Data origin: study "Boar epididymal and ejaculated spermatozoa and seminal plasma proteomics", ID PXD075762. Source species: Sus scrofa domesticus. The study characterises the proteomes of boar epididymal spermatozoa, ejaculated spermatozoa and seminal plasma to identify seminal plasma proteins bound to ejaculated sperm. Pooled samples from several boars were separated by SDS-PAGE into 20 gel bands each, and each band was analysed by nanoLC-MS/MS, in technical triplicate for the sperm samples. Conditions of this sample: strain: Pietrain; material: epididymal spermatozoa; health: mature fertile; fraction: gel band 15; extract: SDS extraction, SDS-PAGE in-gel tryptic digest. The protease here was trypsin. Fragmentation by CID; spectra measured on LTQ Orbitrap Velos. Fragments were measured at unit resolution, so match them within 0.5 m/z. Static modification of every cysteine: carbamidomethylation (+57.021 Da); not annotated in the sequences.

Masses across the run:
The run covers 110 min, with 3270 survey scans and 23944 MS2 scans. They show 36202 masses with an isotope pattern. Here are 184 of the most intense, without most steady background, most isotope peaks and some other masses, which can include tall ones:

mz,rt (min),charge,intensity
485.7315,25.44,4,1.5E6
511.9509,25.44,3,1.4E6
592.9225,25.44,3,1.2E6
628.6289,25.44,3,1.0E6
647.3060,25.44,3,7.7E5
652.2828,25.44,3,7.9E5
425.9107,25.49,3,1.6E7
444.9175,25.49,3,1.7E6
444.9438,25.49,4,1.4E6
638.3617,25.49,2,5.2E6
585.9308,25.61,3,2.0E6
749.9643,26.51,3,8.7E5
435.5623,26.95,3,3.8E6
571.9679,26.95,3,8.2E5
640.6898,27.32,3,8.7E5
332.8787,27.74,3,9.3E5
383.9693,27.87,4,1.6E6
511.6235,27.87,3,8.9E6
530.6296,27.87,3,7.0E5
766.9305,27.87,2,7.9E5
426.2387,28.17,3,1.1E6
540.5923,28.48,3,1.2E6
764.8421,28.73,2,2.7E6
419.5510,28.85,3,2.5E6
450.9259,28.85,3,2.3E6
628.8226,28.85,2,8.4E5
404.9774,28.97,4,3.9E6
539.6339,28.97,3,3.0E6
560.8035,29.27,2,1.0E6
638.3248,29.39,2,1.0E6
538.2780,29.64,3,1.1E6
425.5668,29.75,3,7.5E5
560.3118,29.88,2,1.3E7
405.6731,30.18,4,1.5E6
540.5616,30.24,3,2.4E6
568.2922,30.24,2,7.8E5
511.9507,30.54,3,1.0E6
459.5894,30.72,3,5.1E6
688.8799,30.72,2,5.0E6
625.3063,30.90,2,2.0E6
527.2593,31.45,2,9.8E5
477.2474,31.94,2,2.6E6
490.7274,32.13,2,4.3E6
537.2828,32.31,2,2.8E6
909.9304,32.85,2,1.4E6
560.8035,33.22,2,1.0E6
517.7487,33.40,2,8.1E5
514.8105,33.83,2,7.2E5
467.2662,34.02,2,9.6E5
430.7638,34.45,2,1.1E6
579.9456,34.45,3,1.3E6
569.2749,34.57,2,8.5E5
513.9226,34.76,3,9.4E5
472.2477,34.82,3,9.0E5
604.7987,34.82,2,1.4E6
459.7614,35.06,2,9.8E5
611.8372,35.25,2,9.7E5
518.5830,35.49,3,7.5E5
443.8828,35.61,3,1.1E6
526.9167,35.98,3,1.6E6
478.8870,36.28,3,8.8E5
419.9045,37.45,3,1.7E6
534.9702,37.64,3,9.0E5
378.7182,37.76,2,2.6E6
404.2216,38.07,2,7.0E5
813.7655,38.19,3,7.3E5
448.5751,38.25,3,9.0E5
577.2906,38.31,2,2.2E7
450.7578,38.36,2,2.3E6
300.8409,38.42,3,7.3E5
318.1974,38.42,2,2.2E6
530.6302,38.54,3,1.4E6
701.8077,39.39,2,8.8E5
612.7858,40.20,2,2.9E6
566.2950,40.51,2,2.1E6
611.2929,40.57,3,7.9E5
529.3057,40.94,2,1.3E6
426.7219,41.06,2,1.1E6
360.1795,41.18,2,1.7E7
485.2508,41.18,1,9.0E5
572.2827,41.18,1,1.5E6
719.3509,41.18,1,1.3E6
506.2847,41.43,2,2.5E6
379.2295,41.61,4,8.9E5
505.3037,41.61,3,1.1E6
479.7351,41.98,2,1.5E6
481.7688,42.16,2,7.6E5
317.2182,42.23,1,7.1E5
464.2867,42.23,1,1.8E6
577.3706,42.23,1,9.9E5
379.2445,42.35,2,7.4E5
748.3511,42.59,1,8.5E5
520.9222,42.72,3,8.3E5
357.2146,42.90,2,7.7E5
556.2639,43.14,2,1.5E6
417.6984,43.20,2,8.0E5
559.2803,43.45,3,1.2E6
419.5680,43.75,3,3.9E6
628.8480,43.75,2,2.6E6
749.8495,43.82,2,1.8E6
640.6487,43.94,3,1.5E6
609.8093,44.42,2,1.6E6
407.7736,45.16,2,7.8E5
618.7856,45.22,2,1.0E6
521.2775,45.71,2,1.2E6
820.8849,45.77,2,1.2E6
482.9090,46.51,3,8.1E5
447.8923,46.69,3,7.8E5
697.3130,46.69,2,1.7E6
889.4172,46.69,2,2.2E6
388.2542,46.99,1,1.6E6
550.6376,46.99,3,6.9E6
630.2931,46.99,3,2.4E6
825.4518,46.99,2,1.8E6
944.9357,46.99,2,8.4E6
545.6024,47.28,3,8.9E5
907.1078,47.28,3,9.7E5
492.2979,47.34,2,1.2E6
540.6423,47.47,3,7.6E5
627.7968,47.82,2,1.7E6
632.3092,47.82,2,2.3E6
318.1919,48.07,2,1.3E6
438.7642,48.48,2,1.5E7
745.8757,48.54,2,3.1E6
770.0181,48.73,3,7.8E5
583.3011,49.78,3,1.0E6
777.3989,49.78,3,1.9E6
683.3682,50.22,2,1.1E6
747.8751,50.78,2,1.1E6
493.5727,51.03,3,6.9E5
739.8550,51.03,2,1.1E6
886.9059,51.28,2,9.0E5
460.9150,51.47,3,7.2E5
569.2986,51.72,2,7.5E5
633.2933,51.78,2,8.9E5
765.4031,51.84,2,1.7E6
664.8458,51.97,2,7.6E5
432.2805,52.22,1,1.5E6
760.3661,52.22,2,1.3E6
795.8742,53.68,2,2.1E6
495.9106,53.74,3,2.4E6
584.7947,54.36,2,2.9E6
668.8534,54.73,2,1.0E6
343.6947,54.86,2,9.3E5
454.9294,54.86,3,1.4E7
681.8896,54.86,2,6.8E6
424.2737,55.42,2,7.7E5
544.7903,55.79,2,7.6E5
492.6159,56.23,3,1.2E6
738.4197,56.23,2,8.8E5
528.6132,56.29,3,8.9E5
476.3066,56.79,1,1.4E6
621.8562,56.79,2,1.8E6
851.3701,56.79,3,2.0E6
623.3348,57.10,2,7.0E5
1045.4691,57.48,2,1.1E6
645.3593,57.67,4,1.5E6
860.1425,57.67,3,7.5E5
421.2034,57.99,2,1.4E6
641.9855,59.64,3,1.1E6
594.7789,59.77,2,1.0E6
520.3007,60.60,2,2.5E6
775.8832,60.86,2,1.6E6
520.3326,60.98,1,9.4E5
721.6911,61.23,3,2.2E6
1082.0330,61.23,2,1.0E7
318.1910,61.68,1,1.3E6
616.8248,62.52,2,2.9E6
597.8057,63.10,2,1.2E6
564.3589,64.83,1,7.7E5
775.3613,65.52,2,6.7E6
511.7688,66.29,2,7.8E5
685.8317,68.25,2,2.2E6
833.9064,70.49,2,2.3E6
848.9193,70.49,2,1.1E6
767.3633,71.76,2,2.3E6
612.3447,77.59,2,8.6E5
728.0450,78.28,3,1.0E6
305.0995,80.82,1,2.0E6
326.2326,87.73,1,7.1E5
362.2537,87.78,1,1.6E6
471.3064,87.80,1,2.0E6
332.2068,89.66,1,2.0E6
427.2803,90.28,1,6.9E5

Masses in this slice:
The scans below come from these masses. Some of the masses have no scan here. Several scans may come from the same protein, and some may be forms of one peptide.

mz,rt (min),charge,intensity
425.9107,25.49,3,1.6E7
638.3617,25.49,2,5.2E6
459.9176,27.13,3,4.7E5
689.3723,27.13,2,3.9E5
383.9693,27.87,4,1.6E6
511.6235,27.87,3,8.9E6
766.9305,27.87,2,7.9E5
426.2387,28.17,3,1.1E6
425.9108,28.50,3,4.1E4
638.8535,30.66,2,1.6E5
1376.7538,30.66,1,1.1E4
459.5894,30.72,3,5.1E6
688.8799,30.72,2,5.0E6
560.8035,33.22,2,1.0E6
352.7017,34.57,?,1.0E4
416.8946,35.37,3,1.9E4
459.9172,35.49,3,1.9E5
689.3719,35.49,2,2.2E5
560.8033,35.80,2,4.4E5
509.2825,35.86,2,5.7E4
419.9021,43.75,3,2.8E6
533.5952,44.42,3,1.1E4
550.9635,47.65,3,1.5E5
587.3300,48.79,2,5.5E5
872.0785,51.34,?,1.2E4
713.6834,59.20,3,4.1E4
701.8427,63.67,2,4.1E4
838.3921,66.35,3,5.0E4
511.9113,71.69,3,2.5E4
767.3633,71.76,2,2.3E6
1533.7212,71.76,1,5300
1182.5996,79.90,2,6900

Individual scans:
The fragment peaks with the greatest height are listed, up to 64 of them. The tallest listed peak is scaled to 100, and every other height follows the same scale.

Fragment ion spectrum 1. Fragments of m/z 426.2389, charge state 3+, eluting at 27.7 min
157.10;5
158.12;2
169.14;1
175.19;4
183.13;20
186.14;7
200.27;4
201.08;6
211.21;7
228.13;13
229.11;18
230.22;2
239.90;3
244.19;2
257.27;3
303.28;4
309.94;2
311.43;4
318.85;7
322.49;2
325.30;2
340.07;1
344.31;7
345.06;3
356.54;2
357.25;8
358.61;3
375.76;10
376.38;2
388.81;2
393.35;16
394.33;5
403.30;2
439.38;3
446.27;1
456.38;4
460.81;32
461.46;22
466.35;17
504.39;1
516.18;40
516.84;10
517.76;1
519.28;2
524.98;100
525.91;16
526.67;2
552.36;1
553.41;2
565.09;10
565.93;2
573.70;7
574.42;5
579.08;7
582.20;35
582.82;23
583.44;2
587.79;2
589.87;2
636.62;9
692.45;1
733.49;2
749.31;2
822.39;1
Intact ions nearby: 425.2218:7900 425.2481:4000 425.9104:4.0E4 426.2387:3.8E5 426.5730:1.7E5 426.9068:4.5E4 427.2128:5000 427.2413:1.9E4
Top hit: LNQ(deam)VANAVYKR
Conf.: about even, 60%
Lower-ranked matches: LN(deam)QVANAVYKR, about even, 40%
Same sequence; the site is what is uncertain.
Peak assignments (top candidate): y(1) 175.19, a(2) 200.27, b(2)-17 211.21, b(2) 228.13, y(2) 303.28, y(5)(2+) 318.85, b(3) 357.25, y(6)(2+) 375.76, b(4) 456.38, y(8)(2+) 460.81, y(3) 466.35, y(9)(2+) 524.98, y(10)(2+) 582.20, y(5) 636.62

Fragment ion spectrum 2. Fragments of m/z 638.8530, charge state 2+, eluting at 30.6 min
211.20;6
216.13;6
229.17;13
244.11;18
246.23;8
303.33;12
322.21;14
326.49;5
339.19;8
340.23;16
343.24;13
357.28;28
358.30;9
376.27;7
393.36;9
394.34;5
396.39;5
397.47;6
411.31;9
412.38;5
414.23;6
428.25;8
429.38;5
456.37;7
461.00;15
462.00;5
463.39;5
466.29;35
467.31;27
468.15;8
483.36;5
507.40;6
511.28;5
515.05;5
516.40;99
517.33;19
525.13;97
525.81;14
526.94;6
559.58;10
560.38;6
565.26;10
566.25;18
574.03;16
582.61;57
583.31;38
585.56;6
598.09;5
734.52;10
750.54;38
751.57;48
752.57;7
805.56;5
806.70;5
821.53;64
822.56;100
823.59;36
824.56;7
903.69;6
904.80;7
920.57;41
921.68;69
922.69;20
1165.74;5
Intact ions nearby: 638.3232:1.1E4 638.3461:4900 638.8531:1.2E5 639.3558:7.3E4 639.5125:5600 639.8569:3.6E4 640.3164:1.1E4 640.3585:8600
Top hit: LN(deam)QVANAVYKR
Conf.: more likely than not, 80%
Lower-ranked matches: LNQ(deam)VANAVYKR, less likely, 20%
Same sequence; the site is what is uncertain.
Peak assignments (top candidate): b(2)-18 211.20, b(2) 229.17, y(2) 303.33, b(3)-18 339.19, b(3)-17 340.23, b(3) 357.28, b(3) isotope 358.30, y(7)(2+) 411.31, a(4) 428.25, b(4) 456.37, y(8)(2+) 461.00, y(3) 466.29, y(9)(2+) 525.13, y(4) 565.26, y(10)(2+) 582.61, y(6) 750.54, y(7) 821.53, y(8) 920.57

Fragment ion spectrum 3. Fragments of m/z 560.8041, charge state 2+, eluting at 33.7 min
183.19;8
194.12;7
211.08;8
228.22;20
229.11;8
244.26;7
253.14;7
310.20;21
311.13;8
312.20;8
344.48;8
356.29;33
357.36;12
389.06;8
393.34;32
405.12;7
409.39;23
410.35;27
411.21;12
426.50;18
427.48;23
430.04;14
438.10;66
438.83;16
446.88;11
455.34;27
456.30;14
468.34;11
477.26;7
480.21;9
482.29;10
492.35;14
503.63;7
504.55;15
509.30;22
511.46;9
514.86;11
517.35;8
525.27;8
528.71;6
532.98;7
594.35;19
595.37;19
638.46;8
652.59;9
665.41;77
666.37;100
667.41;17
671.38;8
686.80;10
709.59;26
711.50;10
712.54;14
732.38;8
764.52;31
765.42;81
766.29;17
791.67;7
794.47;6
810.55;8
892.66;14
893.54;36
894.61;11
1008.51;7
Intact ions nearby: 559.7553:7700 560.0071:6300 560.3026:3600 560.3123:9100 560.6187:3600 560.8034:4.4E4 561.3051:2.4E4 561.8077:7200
Top hit: LNQVAN(deam)AVYK
Conf.: more likely than not, 65%
Lower-ranked matches: LNQ(deam)VANAVYK, less likely, 20%; LN(deam)QVANAVYK, less likely, 5%
Same sequence; the site is what is uncertain.
Peak assignments (top candidate): b(2)-17 211.08, b(2) 228.22, y(2) 310.20, b(3) 356.29, b(3) isotope 357.36, y(3) 409.39, b(4) 455.34, y(4) 480.21, y(9)(2+) 504.55, b(5)-17 509.30, y(5) 595.37, y(6) 666.37, y(6) isotope 667.41, b(7) 712.54, y(7) 765.42, y(7) isotope 766.29, b(8)-17 794.47, y(8) 893.54, y(8) isotope 894.61

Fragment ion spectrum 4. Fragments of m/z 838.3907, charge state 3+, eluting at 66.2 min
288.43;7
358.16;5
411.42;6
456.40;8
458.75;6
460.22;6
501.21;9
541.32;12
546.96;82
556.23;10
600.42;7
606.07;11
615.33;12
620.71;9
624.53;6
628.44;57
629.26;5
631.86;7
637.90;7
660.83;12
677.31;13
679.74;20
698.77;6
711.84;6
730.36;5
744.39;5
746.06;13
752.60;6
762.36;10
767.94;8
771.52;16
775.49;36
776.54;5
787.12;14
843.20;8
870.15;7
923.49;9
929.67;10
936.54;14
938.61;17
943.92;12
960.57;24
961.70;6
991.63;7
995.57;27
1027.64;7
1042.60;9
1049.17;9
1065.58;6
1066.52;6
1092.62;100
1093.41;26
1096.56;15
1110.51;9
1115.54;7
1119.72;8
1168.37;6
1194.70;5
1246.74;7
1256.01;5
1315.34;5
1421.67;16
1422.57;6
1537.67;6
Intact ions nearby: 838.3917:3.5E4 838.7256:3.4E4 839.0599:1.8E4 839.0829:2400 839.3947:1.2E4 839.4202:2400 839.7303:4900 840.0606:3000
Top hit: MDQLYQGKM(ox)YFPGYFPNELR
Conf.: more likely than not, 70%
Lower-ranked matches: M(ox)DQLYQGKMYFPGYFPNELR, less likely, 30%
Same sequence; the site is what is uncertain.
Peak assignments (top candidate): b(3)-17 358.16, y(9)(2+) 546.96, b(9)(2+) 556.23, y(10)(2+) 620.71, y(5) 628.44, y(5) isotope 629.26, b(10)(2+) 637.90, b(6)-17 762.36, y(6) 775.49, y(6) isotope 776.54, b(14)(2+) 870.15, a(8) 936.54, y(7) 938.61, y(8) 995.57, b(17)(2+) 1049.17, y(9) 1092.62, b(11) 1421.67, b(11) isotope 1422.57

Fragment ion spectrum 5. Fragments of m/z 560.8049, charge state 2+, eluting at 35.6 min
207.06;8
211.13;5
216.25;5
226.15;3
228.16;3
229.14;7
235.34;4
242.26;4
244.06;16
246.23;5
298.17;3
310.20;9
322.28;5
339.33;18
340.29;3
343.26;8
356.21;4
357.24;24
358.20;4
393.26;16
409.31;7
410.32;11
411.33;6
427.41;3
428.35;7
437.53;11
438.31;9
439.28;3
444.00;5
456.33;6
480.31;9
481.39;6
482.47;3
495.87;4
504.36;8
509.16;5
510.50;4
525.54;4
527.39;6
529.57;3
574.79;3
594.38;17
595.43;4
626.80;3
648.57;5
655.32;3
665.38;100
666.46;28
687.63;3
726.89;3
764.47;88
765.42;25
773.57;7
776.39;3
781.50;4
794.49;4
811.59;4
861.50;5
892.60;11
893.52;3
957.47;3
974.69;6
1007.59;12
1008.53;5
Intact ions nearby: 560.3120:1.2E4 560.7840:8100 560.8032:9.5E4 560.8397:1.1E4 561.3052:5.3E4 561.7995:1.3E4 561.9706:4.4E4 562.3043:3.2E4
Top hit: LN(deam)QVANAVYK
Conf.: more likely than not, 70%
Lower-ranked matches: LNQ(deam)VANAVYK, less likely, 30%
Same sequence; the site is what is uncertain.
Peak assignments (top candidate): b(2)-18 211.13, b(2) 229.14, y(2) 310.20, b(3)-18 339.33, b(3) 357.24, b(3) isotope 358.20, y(3) 409.31, a(4) 428.35, b(4) 456.33, y(4) 480.31, b(5) 527.39, y(5) 594.38, y(5) isotope 595.43, y(6) 665.38, y(6) isotope 666.46, y(7) 764.47, y(7) isotope 765.42, b(8)-17 794.49, b(8) 811.59, y(8) 892.60, y(8) isotope 893.52, b(9)-17 957.47, b(9) 974.69, y(9) 1007.59, y(9) isotope 1008.53

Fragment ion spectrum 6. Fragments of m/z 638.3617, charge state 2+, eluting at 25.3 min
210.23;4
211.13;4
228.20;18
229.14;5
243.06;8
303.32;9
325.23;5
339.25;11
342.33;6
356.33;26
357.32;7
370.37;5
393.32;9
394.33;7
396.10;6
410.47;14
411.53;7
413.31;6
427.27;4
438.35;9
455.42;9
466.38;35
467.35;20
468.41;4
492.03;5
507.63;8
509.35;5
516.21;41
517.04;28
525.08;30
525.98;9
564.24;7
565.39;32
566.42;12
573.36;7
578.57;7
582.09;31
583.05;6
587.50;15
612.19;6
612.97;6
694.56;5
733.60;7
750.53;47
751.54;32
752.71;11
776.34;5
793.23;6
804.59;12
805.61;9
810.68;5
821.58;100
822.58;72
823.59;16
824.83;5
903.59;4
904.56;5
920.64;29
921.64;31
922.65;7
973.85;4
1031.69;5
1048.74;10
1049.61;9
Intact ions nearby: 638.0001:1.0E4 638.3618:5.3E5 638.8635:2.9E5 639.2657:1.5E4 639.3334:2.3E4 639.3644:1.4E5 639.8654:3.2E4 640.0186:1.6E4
Top hit: LNQVANAVYKR
Conf.: almost certain, 99%
Lower-ranked matches: none in contention
Peak assignments: b(2)-18 210.23, b(2)-17 211.13, b(2) 228.20, y(2) 303.32, b(3)-17 339.25, b(3) 356.33, b(3) isotope 357.32, a(4) 427.27, b(4)-17 438.35, b(4) 455.42, y(3) 466.38, b(5)-17 509.35, y(9)(2+) 525.08, y(4) 565.39, y(4) isotope 566.42, y(10)(2+) 582.09, b(7)-17 694.56, y(6) 750.53, y(7)-17 804.59, b(8) 810.68, y(7) 821.58, y(8)-17 903.59, y(8) 920.64, y(9)-17 1031.69, y(9) 1048.74

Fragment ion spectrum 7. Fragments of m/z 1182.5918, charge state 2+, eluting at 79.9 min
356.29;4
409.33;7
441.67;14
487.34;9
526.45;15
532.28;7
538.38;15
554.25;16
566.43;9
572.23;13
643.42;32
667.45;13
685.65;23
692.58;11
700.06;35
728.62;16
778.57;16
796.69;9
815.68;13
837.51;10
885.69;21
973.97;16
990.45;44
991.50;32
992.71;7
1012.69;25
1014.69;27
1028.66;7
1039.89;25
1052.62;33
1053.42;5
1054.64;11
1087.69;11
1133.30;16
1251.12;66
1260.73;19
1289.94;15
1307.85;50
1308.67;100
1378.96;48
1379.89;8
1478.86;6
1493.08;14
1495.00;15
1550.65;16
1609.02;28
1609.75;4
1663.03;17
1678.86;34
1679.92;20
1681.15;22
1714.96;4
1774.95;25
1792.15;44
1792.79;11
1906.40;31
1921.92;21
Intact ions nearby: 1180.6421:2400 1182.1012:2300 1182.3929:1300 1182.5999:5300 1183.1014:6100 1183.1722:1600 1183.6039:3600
Top hit: M(ox)LPTIIADN(deam)AGYDSADLVAQLR
Conf.: more likely than not, 80%
Lower-ranked matches: anything else, less likely, 20%
Peak assignments: b(6) 685.65, a(7) 728.62, y(7)-18 796.69, y(8) 885.69, y(20)(2+) 1052.62, y(10) 1087.69, b(12)-17 1260.73, y(12)-18 1289.94, y(12) 1307.85, y(13) 1378.96, y(13) isotope 1379.89, y(15) 1609.02, y(16)-17 1663.03, y(18) 1906.40

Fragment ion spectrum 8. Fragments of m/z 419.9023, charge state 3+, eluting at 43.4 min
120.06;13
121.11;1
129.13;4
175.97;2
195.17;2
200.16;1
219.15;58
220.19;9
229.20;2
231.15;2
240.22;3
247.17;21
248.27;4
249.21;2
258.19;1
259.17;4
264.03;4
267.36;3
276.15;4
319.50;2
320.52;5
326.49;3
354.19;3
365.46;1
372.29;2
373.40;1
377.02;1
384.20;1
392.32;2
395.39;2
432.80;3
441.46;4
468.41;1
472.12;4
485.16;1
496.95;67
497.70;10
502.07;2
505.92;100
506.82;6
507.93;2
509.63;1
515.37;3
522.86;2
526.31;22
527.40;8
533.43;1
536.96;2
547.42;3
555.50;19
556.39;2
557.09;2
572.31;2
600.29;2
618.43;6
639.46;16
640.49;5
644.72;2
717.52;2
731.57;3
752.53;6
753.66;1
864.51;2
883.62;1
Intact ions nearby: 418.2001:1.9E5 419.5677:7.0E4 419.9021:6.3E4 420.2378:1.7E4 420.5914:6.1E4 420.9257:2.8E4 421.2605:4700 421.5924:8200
Top hit: FVEEIIIHEK at M+1
Conf.: highly likely, 90%
Lower-ranked matches: FVEKM(ox)TIFVK, less likely, 5%
Different peptides fit this precursor.
Peak assignments (top candidate): immonium F 120.06, y(1)-18 129.13, a(2) 219.15, b(2) 247.17, y(2)-17 259.17, y(2) 276.15, y(7)(2+) 441.46, y(8)-18(2+) 496.95, y(8)(2+) 505.92, y(4) 526.31, y(4) isotope 527.40, y(9)(2+) 555.50, b(5)-18 600.29, b(5) 618.43, y(5) 639.46, y(5) isotope 640.49, b(6) 731.57, y(6) 752.53, y(6) isotope 753.66, y(7)-17 864.51

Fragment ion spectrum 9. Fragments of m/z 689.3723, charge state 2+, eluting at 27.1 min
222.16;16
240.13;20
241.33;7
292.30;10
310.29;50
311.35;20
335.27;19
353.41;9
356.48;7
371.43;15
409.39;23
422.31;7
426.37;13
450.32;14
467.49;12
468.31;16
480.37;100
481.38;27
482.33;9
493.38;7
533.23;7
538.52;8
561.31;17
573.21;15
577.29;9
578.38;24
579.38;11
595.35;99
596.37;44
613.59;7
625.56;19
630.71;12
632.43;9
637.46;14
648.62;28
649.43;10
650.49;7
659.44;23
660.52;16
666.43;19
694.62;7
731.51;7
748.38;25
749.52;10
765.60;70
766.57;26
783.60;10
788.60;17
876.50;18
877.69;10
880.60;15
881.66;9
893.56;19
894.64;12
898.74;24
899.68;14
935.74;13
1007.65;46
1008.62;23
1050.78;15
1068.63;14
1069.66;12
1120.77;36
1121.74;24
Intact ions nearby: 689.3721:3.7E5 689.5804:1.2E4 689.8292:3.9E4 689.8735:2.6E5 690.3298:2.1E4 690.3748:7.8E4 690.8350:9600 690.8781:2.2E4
Top hit: EKLNQVAN(deam)AVYK
Conf.: almost certain, 99%
Lower-ranked matches: none in contention
Peak assignments: y(2)-18 292.30, y(2) 310.29, b(3)-18 353.41, b(3) 371.43, y(3) 409.39, b(4)-17 468.31, y(4) 480.37, y(4) isotope 481.38, y(5)-17 578.38, y(5)-17 isotope 579.38, y(5) 595.35, y(5) isotope 596.37, b(5) 613.59, y(6) 666.43, b(6)-18 694.62, y(7) 765.60, b(7) 783.60, b(8)-18 880.60, b(8)-18 isotope 881.66, y(8) 893.56, y(8) isotope 894.64, y(9) 1007.65, y(9) isotope 1008.62, b(10) 1068.63, y(10) 1120.77, y(10) isotope 1121.74

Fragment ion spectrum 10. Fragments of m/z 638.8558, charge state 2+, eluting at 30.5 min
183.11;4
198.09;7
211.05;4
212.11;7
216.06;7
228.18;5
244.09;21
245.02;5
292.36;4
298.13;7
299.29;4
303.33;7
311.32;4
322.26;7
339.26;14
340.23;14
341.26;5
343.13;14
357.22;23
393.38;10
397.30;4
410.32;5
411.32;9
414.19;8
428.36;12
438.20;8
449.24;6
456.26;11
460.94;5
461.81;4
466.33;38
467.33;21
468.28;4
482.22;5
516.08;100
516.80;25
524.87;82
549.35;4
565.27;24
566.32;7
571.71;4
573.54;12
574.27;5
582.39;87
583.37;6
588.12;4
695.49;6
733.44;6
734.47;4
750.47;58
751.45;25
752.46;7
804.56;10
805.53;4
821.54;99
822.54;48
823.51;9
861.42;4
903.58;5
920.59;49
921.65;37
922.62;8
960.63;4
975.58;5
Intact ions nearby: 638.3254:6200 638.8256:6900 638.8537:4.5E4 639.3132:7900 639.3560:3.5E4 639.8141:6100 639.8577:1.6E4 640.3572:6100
Relative to scan 6, this peptide measures about 0.99 Da heavier. Recurring here: that scan's b(2), y(2), y(3), y(4), y(6), y(7), y(8) and y(10)(2+).
Top hit: LNQ(deam)VANAVYKR
Conf.: about even, 55%
Lower-ranked matches: LN(deam)QVANAVYKR, about even, 45%
Same sequence; the site is what is uncertain.
Peak assignments (top candidate): b(2)-17 211.05, b(2) 228.18, y(2) 303.33, b(3)-18 339.26, b(3) 357.22, y(7)(2+) 411.32, a(4) 428.36, b(4)-18 438.20, y(3)-17 449.24, b(4) 456.26, y(8)(2+) 460.94, y(3) 466.33, y(4) 565.27, y(4) isotope 566.32, y(10)(2+) 582.39, y(6)-17 733.44, y(6) 750.47, y(6) isotope 751.45, y(7)-17 804.56, y(7)-17 isotope 805.53, y(7) 821.54, y(7) isotope 822.54, y(8)-17 903.58, y(8) 920.59

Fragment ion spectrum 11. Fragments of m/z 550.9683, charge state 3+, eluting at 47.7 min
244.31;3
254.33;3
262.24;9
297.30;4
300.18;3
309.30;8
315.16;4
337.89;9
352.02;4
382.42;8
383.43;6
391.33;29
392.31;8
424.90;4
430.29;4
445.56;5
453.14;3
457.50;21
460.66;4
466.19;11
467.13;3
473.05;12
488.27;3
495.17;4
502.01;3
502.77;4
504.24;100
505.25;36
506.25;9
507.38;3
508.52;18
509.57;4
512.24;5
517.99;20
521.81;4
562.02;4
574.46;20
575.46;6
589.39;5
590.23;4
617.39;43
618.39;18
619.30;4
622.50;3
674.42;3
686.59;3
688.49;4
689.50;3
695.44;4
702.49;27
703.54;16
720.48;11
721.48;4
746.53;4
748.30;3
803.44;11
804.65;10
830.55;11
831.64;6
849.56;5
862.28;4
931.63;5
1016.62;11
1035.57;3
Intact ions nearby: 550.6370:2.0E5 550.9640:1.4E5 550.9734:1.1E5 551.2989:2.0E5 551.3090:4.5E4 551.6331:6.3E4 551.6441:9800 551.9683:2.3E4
Top hit: EQVHLIQN(deam)AIIESR
Conf.: more likely than not, 75%
Lower-ranked matches: EQVHLIQ(deam)NAIIESR, less likely, 10%; anything else, less likely, 15%
Same sequence; the site is what is uncertain.
Peak assignments (top candidate): y(2) 262.24, y(3) 391.33, y(3) isotope 392.31, b(7)(2+) 424.90, y(8)-18(2+) 457.50, y(8)(2+) or a(4) 466.19, y(4) 504.24, y(4) isotope 505.25, b(9)(2+) 517.99, b(10)(2+) 574.46, b(5)-18 589.39, y(5) 617.39, y(5) isotope 618.39, y(6) 688.49, b(12)(2+) 695.44, b(6)-18 702.49, b(6)-18 isotope 703.54, b(6) 720.48, b(6) isotope 721.48, y(7) 803.44, b(7)-18 830.55, b(7)-18 isotope 831.64, y(8) 931.63, b(9)-18 1016.62

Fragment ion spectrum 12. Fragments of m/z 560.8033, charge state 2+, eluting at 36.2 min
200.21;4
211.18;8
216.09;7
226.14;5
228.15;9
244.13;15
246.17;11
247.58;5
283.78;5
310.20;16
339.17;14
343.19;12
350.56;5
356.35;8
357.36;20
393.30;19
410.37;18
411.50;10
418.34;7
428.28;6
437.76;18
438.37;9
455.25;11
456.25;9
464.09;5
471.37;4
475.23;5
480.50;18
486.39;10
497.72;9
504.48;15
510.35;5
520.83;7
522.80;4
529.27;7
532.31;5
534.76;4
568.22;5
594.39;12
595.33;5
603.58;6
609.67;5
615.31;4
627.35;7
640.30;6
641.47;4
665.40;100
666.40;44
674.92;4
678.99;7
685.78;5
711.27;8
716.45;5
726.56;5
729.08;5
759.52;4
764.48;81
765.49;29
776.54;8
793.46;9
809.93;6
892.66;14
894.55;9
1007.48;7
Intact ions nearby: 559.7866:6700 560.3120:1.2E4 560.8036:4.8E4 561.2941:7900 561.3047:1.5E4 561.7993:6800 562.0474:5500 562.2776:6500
Top hit: LN(deam)QVANAVYK
Conf.: about even, 45%
Lower-ranked matches: LNQ(deam)VANAVYK, less likely, 25%; LNQVAN(deam)AVYK, less likely, 25%
Same sequence; the site is what is uncertain.
Peak assignments (top candidate): b(2)-18 211.18, y(2) 310.20, b(3)-18 339.17, b(3) 357.36, a(4) 428.28, b(4)-18 438.37, b(4) 456.25, y(4) 480.50, y(9)(2+) 504.48, b(5)-17 510.35, y(5) 594.39, y(5) isotope 595.33, y(6) 665.40, y(6) isotope 666.40, y(7) 764.48, y(7) isotope 765.49, b(8)-18 793.46, y(8) 892.66, y(9) 1007.48

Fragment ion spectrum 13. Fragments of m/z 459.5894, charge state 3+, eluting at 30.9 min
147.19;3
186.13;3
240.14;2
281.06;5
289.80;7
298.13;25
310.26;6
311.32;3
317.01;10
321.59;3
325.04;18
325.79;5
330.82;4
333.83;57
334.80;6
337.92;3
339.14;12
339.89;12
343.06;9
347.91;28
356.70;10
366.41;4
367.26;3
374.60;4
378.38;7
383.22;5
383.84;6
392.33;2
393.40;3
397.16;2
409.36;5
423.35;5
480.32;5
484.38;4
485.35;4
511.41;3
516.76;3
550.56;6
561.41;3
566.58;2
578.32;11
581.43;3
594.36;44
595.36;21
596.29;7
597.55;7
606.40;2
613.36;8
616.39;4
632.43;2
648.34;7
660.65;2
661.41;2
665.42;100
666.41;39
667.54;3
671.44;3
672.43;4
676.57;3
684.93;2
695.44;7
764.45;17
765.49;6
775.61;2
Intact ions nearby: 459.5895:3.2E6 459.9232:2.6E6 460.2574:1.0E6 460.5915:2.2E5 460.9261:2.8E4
Relative to scan 9, this peptide measures about 0.98 Da lighter. Shared peaks include scan 9's b(5), y(2), y(3) and y(4).
Top hit: EKLNQVANAVYK
Conf.: almost certain, 99%
Lower-ranked matches: none in contention
Peak assignments: y(1) 147.19, b(2)-18 240.14, y(2) 310.26, b(6)-18(2+) 347.91, b(6)(2+) 356.70, y(3) 409.36, y(4) 480.32, b(4) 485.35, y(5) 594.36, b(5) 613.36, y(6) 665.42, y(6) isotope 666.41, y(7) 764.45

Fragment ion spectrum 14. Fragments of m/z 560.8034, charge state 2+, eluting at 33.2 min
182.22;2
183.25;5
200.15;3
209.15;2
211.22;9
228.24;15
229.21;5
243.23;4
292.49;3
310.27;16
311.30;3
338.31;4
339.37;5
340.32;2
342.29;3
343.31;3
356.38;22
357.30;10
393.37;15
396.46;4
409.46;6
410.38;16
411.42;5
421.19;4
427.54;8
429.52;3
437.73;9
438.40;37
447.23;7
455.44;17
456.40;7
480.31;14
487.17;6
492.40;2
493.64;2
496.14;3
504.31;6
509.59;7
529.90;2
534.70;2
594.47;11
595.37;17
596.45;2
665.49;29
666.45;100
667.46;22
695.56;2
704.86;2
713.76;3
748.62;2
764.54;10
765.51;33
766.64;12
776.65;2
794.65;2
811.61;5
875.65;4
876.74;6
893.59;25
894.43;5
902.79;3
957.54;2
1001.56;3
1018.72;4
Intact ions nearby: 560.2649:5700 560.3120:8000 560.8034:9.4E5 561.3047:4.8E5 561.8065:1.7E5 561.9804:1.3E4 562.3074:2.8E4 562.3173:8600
Relative to scan 9, this peptide measures about 257.14 Da lighter. Recurring here: that scan's y(2), y(3), y(4), y(5), y(6), y(7) and y(8). Moved by the same mass: scan 9's b(5) to 356.38 (b(3) here), b(10) to 811.61 (b(8) here).
Top hit: LNQVAN(deam)AVYK
Conf.: highly likely, 95%
Lower-ranked matches: none in contention
Peak assignments: a(2) 200.15, b(2)-17 211.22, b(2) 228.24, y(2) 310.27, b(3)-18 338.31, b(3)-17 339.37, b(3) 356.38, y(3) 409.46, b(4)-17 438.40, b(4) 455.44, b(4) isotope 456.40, y(4) 480.31, y(9)(2+) 504.31, y(5) 595.37, y(5) isotope 596.45, y(6) 666.45, y(6) isotope 667.46, y(7) 765.51, y(7) isotope 766.64, b(8) 811.61, y(8) 893.59, y(8) isotope 894.43, b(9)-17 957.54

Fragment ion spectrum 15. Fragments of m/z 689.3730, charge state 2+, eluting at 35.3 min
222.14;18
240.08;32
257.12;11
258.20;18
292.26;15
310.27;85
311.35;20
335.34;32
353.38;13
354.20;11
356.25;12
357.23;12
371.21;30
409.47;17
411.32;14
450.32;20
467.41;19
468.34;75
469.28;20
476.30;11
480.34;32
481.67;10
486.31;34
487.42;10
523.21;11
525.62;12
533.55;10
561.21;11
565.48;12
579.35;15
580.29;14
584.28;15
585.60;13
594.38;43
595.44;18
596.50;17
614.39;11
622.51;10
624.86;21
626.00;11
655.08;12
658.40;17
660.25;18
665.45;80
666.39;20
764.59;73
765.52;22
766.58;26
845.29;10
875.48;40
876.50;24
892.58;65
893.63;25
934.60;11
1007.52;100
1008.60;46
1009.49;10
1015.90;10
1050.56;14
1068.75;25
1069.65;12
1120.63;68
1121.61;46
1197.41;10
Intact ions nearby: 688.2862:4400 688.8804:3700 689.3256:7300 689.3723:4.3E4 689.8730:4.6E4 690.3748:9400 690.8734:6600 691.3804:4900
Same precursor as scan 9, but 8 min later. A modification may sit on another residue here, which would move the fragments between the two sites. Shared peaks include that scan's b(3), b(10), y(2), y(4), y(9) and y(10).
Top hit: EKLN(deam)QVANAVYK
Conf.: highly likely, 90%
Lower-ranked matches: EKLNQ(deam)VANAVYK, less likely, 5%
Same sequence; the site is what is uncertain.
Peak assignments (top candidate): b(2) 258.20, y(2)-18 292.26, y(2) 310.27, b(3) 371.21, b(4)-18 468.34, y(4) 480.34, b(4) 486.31, b(4) isotope 487.42, y(5) 594.38, y(5) isotope 595.44, b(5) 614.39, y(11)(2+) 624.86, y(6) 665.45, y(6) isotope 666.39, y(7) 764.59, y(7) isotope 765.52, y(8)-17 875.48, y(8)-17 isotope 876.50, y(8) 892.58, y(8) isotope 893.63, y(9) 1007.52, y(9) isotope 1008.60, b(10)-18 1050.56, b(10) 1068.75, b(10) isotope 1069.65, y(10) 1120.63, y(10) isotope 1121.61

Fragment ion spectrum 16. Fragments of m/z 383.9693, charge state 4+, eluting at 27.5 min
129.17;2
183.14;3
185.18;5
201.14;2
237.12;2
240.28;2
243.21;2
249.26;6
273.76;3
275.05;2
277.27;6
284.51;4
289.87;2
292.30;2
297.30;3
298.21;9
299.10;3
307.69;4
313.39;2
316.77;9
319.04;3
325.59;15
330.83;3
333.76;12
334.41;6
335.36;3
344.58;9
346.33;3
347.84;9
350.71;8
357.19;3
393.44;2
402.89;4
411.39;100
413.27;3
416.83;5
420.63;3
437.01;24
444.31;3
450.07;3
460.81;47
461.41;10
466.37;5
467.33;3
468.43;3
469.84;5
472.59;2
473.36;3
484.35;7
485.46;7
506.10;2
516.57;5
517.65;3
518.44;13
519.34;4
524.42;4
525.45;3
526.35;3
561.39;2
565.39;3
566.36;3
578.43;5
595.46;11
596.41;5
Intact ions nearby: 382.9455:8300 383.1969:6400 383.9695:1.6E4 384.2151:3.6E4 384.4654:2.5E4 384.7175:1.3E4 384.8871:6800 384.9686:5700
Top hit: EKLNQVANAVYKR
Conf.: almost certain, 99%
Lower-ranked matches: none in contention
Peak assignments: b(6)-18(2+) 347.84, y(7)(2+) 411.39, y(8)(2+) 460.81, y(3) 466.37, y(4) 565.39, b(5)-18 595.46, b(5)-18 isotope 596.41

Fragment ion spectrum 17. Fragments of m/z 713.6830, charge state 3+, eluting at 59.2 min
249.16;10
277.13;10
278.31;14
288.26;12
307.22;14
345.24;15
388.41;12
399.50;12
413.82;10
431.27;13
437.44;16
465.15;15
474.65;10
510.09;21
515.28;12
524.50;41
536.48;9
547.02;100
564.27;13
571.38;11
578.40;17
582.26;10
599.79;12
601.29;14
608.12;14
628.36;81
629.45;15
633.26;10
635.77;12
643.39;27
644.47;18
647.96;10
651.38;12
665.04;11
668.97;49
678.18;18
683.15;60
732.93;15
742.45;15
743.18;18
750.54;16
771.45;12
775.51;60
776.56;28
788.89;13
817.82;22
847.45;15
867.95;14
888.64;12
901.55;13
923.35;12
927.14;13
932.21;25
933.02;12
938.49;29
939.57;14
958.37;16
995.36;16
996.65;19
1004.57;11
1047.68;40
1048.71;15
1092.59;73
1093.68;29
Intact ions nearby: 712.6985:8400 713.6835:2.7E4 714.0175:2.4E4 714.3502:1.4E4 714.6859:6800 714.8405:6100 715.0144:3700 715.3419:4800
Top hit: LYQGKM(ox)YFPGYFPNELR
Conf.: almost certain, 99%
Lower-ranked matches: none in contention
Peak assignments: a(2) 249.16, b(2) 277.13, y(2) 288.26, y(6)(2+) 388.41, b(8)-18(2+) 515.28, b(8)(2+) 524.50, y(9)(2+) 547.02, b(10)(2+) 601.29, y(5) 628.36, y(5) isotope 629.45, b(11)(2+) 683.15, y(6) or y(12)(2+) 775.51, y(14)(2+) 867.95, y(15)(2+) 932.21, y(7) 938.49, y(7) isotope 939.57, b(8) 1047.68, b(8) isotope 1048.71, y(9) 1092.59, y(9) isotope 1093.68

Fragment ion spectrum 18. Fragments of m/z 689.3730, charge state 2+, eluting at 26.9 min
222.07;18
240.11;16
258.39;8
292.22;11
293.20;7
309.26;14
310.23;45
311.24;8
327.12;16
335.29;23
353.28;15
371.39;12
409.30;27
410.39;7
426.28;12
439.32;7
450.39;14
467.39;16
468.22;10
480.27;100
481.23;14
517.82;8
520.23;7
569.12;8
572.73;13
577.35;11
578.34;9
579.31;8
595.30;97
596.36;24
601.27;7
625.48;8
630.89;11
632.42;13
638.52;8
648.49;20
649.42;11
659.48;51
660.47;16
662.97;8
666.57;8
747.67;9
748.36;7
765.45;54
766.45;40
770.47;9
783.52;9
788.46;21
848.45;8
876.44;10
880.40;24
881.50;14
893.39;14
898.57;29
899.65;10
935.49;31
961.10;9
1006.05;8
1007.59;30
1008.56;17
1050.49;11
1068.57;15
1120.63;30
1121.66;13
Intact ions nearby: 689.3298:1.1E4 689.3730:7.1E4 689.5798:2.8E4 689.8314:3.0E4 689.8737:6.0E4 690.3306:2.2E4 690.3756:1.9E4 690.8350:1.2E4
The same precursor as scan 15, but 8 min earlier. A modification may sit on another residue here, which would move the fragments between the two sites. Recurring here: that scan's b(3), b(10), y(2), y(4), y(9) and y(10).
Top hit: EKLNQVAN(deam)AVYK
Conf.: almost certain, 99%
Lower-ranked matches: none in contention
Peak assignments: b(2)-18 240.11, y(2)-18 292.22, y(2) 310.23, b(3)-18 353.28, b(3) 371.39, y(3) 409.30, y(3) isotope 410.39, b(4)-18 467.39, y(4) 480.27, y(4) isotope 481.23, y(5)-18 577.35, y(5) 595.30, y(6) 666.57, y(7)-17 748.36, y(7) 765.45, b(7) 783.52, y(8)-17 876.44, b(8)-18 880.40, y(8) 893.39, b(8) 898.57, b(8) isotope 899.65, y(9) 1007.59, y(9) isotope 1008.56, b(10) 1068.57, y(10) 1120.63, y(10) isotope 1121.66

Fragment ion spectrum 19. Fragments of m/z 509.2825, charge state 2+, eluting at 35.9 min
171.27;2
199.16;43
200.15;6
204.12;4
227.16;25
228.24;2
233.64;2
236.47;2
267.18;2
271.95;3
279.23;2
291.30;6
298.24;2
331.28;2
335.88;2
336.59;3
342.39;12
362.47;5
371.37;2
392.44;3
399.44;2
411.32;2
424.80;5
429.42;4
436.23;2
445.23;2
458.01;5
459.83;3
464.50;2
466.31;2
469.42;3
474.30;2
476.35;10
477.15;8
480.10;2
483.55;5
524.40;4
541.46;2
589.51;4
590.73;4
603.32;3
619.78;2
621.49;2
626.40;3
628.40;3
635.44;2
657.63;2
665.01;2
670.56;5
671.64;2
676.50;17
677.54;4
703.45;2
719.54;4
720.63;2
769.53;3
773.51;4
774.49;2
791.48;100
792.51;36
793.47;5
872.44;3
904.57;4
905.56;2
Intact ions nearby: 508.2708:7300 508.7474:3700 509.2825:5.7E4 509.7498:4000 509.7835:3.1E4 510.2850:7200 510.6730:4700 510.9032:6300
Top hit: LLDSLNASGK
Conf.: almost certain, 99%
Lower-ranked matches: none in contention
Peak assignments: a(2) 199.16, y(2) 204.12, b(2) 227.16, y(3) 291.30, b(3) 342.39, y(4) 362.47, b(4)-18 411.32, b(4) 429.42, y(5) 476.35, b(5)-18 524.40, y(6) 589.51, y(7) 676.50, y(7) isotope 677.54, y(8)-18 773.51, y(8) 791.48, y(8) isotope 792.51, y(9) 904.57, y(9) isotope 905.56

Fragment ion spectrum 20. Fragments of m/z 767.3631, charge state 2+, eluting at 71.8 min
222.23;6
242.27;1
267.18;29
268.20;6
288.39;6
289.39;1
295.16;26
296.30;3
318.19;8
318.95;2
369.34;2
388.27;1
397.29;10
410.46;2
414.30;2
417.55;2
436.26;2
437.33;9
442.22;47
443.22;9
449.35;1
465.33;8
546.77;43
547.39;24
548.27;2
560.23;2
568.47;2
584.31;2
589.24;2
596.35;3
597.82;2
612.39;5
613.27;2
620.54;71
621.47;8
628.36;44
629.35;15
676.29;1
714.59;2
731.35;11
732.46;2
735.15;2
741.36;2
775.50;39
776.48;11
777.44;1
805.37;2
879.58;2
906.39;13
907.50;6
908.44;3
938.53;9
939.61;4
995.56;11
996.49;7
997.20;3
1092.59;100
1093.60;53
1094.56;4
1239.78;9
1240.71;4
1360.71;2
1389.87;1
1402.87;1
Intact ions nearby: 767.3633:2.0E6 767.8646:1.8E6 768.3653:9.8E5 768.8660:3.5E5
Compared with scan 17, this peptide measures about 605.32 Da lighter. The peaks in common include scan 17's y(2), y(5), y(7), y(9) and y(9)(2+). Moved by the same mass: scan 17's b(8) to 442.22 (b(3) here).
Top hit: MYFPGYFPNELR
Conf.: almost certain, 99%
Lower-ranked matches: none in contention
Peak assignments: a(2) 267.18, y(2) 288.39, b(2) 295.16, b(3) 442.22, b(3) isotope 443.22, y(9)(2+) 546.77, b(5) 596.35, y(10)(2+) 620.54, y(5) 628.36, y(5) isotope 629.35, a(6) 731.35, b(6)-18 741.36, y(6) 775.50, y(6) isotope 776.48, b(7) 906.39, b(7) isotope 907.50, y(7) 938.53, y(7) isotope 939.61, y(8) 995.56, y(8) isotope 996.49, y(9) 1092.59, y(9) isotope 1093.60, y(10) 1239.78, y(10) isotope 1240.71

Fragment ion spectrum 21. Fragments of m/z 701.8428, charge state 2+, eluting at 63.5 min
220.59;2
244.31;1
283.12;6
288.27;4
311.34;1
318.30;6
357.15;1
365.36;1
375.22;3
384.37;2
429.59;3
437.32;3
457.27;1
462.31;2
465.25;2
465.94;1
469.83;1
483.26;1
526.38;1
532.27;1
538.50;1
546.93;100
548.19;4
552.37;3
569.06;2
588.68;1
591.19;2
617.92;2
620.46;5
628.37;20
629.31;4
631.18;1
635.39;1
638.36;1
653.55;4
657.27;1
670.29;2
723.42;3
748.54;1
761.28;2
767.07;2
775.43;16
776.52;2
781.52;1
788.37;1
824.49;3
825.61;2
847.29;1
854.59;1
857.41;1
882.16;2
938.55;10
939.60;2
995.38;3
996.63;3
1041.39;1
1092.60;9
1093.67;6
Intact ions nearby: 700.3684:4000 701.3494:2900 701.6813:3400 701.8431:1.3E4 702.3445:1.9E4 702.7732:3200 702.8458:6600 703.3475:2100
Against scan 20, the neutral mass is about 131.04 Da lighter. The peaks in common include scan 20's y(2), y(7), y(9), y(9)(2+) and y(10)(2+).
Top hit: YFPGYFPNELR
Conf.: almost certain, 99%
Lower-ranked matches: none in contention
Peak assignments: a(2) 283.12, y(2) 288.27, a(4) 437.32, y(9)(2+) 546.93, y(10)(2+) 620.46, y(5) or b(5) 628.37, y(6) or b(6) 775.43, y(7) 938.55, y(7) isotope 939.60, y(9) 1092.60, y(9) isotope 1093.67

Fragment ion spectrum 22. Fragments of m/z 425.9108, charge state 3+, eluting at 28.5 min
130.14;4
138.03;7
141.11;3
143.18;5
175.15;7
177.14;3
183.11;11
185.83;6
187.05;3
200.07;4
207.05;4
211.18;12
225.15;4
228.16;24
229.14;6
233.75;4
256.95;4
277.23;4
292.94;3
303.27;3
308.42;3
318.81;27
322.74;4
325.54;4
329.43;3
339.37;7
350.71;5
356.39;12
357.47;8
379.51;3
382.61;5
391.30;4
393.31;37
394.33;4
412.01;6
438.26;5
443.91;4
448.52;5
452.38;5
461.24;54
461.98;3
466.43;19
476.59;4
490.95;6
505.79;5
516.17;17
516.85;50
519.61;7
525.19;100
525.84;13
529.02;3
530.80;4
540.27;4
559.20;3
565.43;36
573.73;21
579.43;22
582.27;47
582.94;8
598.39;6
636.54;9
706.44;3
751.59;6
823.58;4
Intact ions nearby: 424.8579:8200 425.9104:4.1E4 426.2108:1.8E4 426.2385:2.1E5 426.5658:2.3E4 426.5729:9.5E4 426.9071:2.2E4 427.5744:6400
The same neutral mass as scan 6, in a different charge state, but 3 min later. The peaks in common include scan 6's b(2), y(2), y(3), y(4), y(9)(2+) and y(10)(2+).
Top hit: LNQVANAVYKR
Conf.: almost certain, 99%
Lower-ranked matches: none in contention
Peak assignments: y(1) 175.15, b(2)-17 211.18, b(2) 228.16, y(2) 303.27, y(5)(2+) 318.81, b(7)(2+) or b(3) 356.39, y(8)(2+) 461.24, y(3) 466.43, y(9)(2+) 525.19, y(4) 565.43, y(10)(2+) 582.27, y(5) 636.54

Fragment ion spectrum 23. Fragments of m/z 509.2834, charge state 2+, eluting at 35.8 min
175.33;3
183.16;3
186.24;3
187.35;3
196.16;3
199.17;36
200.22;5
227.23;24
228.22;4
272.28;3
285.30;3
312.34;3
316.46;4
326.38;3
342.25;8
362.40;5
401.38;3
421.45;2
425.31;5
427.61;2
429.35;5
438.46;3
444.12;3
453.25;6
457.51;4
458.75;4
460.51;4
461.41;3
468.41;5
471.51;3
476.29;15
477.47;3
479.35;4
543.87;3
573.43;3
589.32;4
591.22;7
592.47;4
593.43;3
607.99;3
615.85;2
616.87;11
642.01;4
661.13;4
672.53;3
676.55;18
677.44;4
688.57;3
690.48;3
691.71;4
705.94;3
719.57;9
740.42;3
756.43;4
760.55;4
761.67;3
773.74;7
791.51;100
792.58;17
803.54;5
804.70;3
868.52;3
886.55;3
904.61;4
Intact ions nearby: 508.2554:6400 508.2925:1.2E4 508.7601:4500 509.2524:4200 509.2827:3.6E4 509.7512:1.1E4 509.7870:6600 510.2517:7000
Same precursor as scan 19 and at about the same time. Shared peaks include scan 19's b(2), b(3), b(4), y(4), y(5), y(7), y(8) and y(9).
Top hit: LLDSLNASGK
Conf.: almost certain, 99%
Lower-ranked matches: none in contention
Peak assignments: y(2)-18 186.24, a(2) 199.17, b(2) 227.23, b(3) 342.25, y(4) 362.40, a(4) 401.38, b(4) 429.35, y(5) 476.29, y(5) isotope 477.47, y(7) 676.55, y(7) isotope 677.44, y(8) 791.51, y(8) isotope 792.58, y(9)-18 886.55, y(9) 904.61

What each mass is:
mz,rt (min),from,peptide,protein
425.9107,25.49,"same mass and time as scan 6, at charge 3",LNQVANAVYKR,IZUMO family member 4 (A0A4X1VU45)
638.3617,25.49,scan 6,LNQVANAVYKR,IZUMO family member 4 (A0A4X1VU45)
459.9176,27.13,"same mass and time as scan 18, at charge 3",EKLNQVAN(deam)AVYK,IZUMO family member 4 (A0A4X1VU45)
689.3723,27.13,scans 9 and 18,EKLNQVAN(deam)AVYK,IZUMO family member 4 (A0A4X1VU45)
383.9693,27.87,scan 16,EKLNQVANAVYKR,IZUMO family member 4 (A0A4X1VU45)
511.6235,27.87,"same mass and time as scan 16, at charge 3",EKLNQVANAVYKR,IZUMO family member 4 (A0A4X1VU45)
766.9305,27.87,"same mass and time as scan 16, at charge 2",EKLNQVANAVYKR,IZUMO family member 4 (A0A4X1VU45)
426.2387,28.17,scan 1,LNQ(deam)VANAVYKR (site uncertain),IZUMO family member 4 (A0A4X1VU45)
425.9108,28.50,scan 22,LNQVANAVYKR,IZUMO family member 4 (A0A4X1VU45)
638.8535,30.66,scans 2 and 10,LN(deam)QVANAVYKR (site uncertain),IZUMO family member 4 (A0A4X1VU45)
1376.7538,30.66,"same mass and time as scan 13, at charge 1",EKLNQVANAVYK,IZUMO family member 4 (A0A4X1VU45)
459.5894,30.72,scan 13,EKLNQVANAVYK,IZUMO family member 4 (A0A4X1VU45)
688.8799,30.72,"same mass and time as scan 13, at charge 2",EKLNQVANAVYK,IZUMO family member 4 (A0A4X1VU45)
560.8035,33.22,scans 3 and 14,LNQVAN(deam)AVYK,IZUMO family member 4 (A0A4X1VU45)
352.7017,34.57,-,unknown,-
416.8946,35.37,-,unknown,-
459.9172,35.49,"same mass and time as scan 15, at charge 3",EKLN(deam)QVANAVYK (site uncertain),IZUMO family member 4 (A0A4X1VU45)
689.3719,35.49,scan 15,EKLN(deam)QVANAVYK (site uncertain),IZUMO family member 4 (A0A4X1VU45)
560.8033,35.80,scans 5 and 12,LN(deam)QVANAVYK (site uncertain),IZUMO family member 4 (A0A4X1VU45)
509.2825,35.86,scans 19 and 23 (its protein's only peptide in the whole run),LLDSLNASGK,BPIFA3 (rests on one peptide)
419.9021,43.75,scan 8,FVEEIIIHEK at M+1,ACR
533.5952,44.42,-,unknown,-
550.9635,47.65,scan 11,EQVHLIQN(deam)AIIESR (site uncertain),IZUMO family member 4 (A0A4X1VU45)
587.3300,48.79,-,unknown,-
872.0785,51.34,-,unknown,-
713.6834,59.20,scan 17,LYQGKM(ox)YFPGYFPNELR,IZUMO family member 4 (A0A4X1VU45)
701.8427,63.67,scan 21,YFPGYFPNELR,IZUMO family member 4 (A0A4X1VU45)
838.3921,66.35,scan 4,MDQLYQGKM(ox)YFPGYFPNELR (site uncertain),IZUMO family member 4 (A0A4X1VU45)
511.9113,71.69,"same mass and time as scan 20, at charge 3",MYFPGYFPNELR,IZUMO family member 4 (A0A4X1VU45)
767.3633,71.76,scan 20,MYFPGYFPNELR,IZUMO family member 4 (A0A4X1VU45)
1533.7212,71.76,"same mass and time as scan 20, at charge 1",MYFPGYFPNELR,IZUMO family member 4 (A0A4X1VU45)
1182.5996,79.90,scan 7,M(ox)LPTIIADN(deam)AGYDSADLVAQLR (uncertain),"CCT2, if the peptide is right"

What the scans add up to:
- Scans 1, 2, 3, 4, 5, 6, 9, 10, 11, 12, 13, 14, 15, 16, 17, 18, 20, 21 and 22: 9 peptides of IZUMO family member 4 (A0A4X1VU45). These scans cover residues 125-157 and 162-175 of its 269 residues.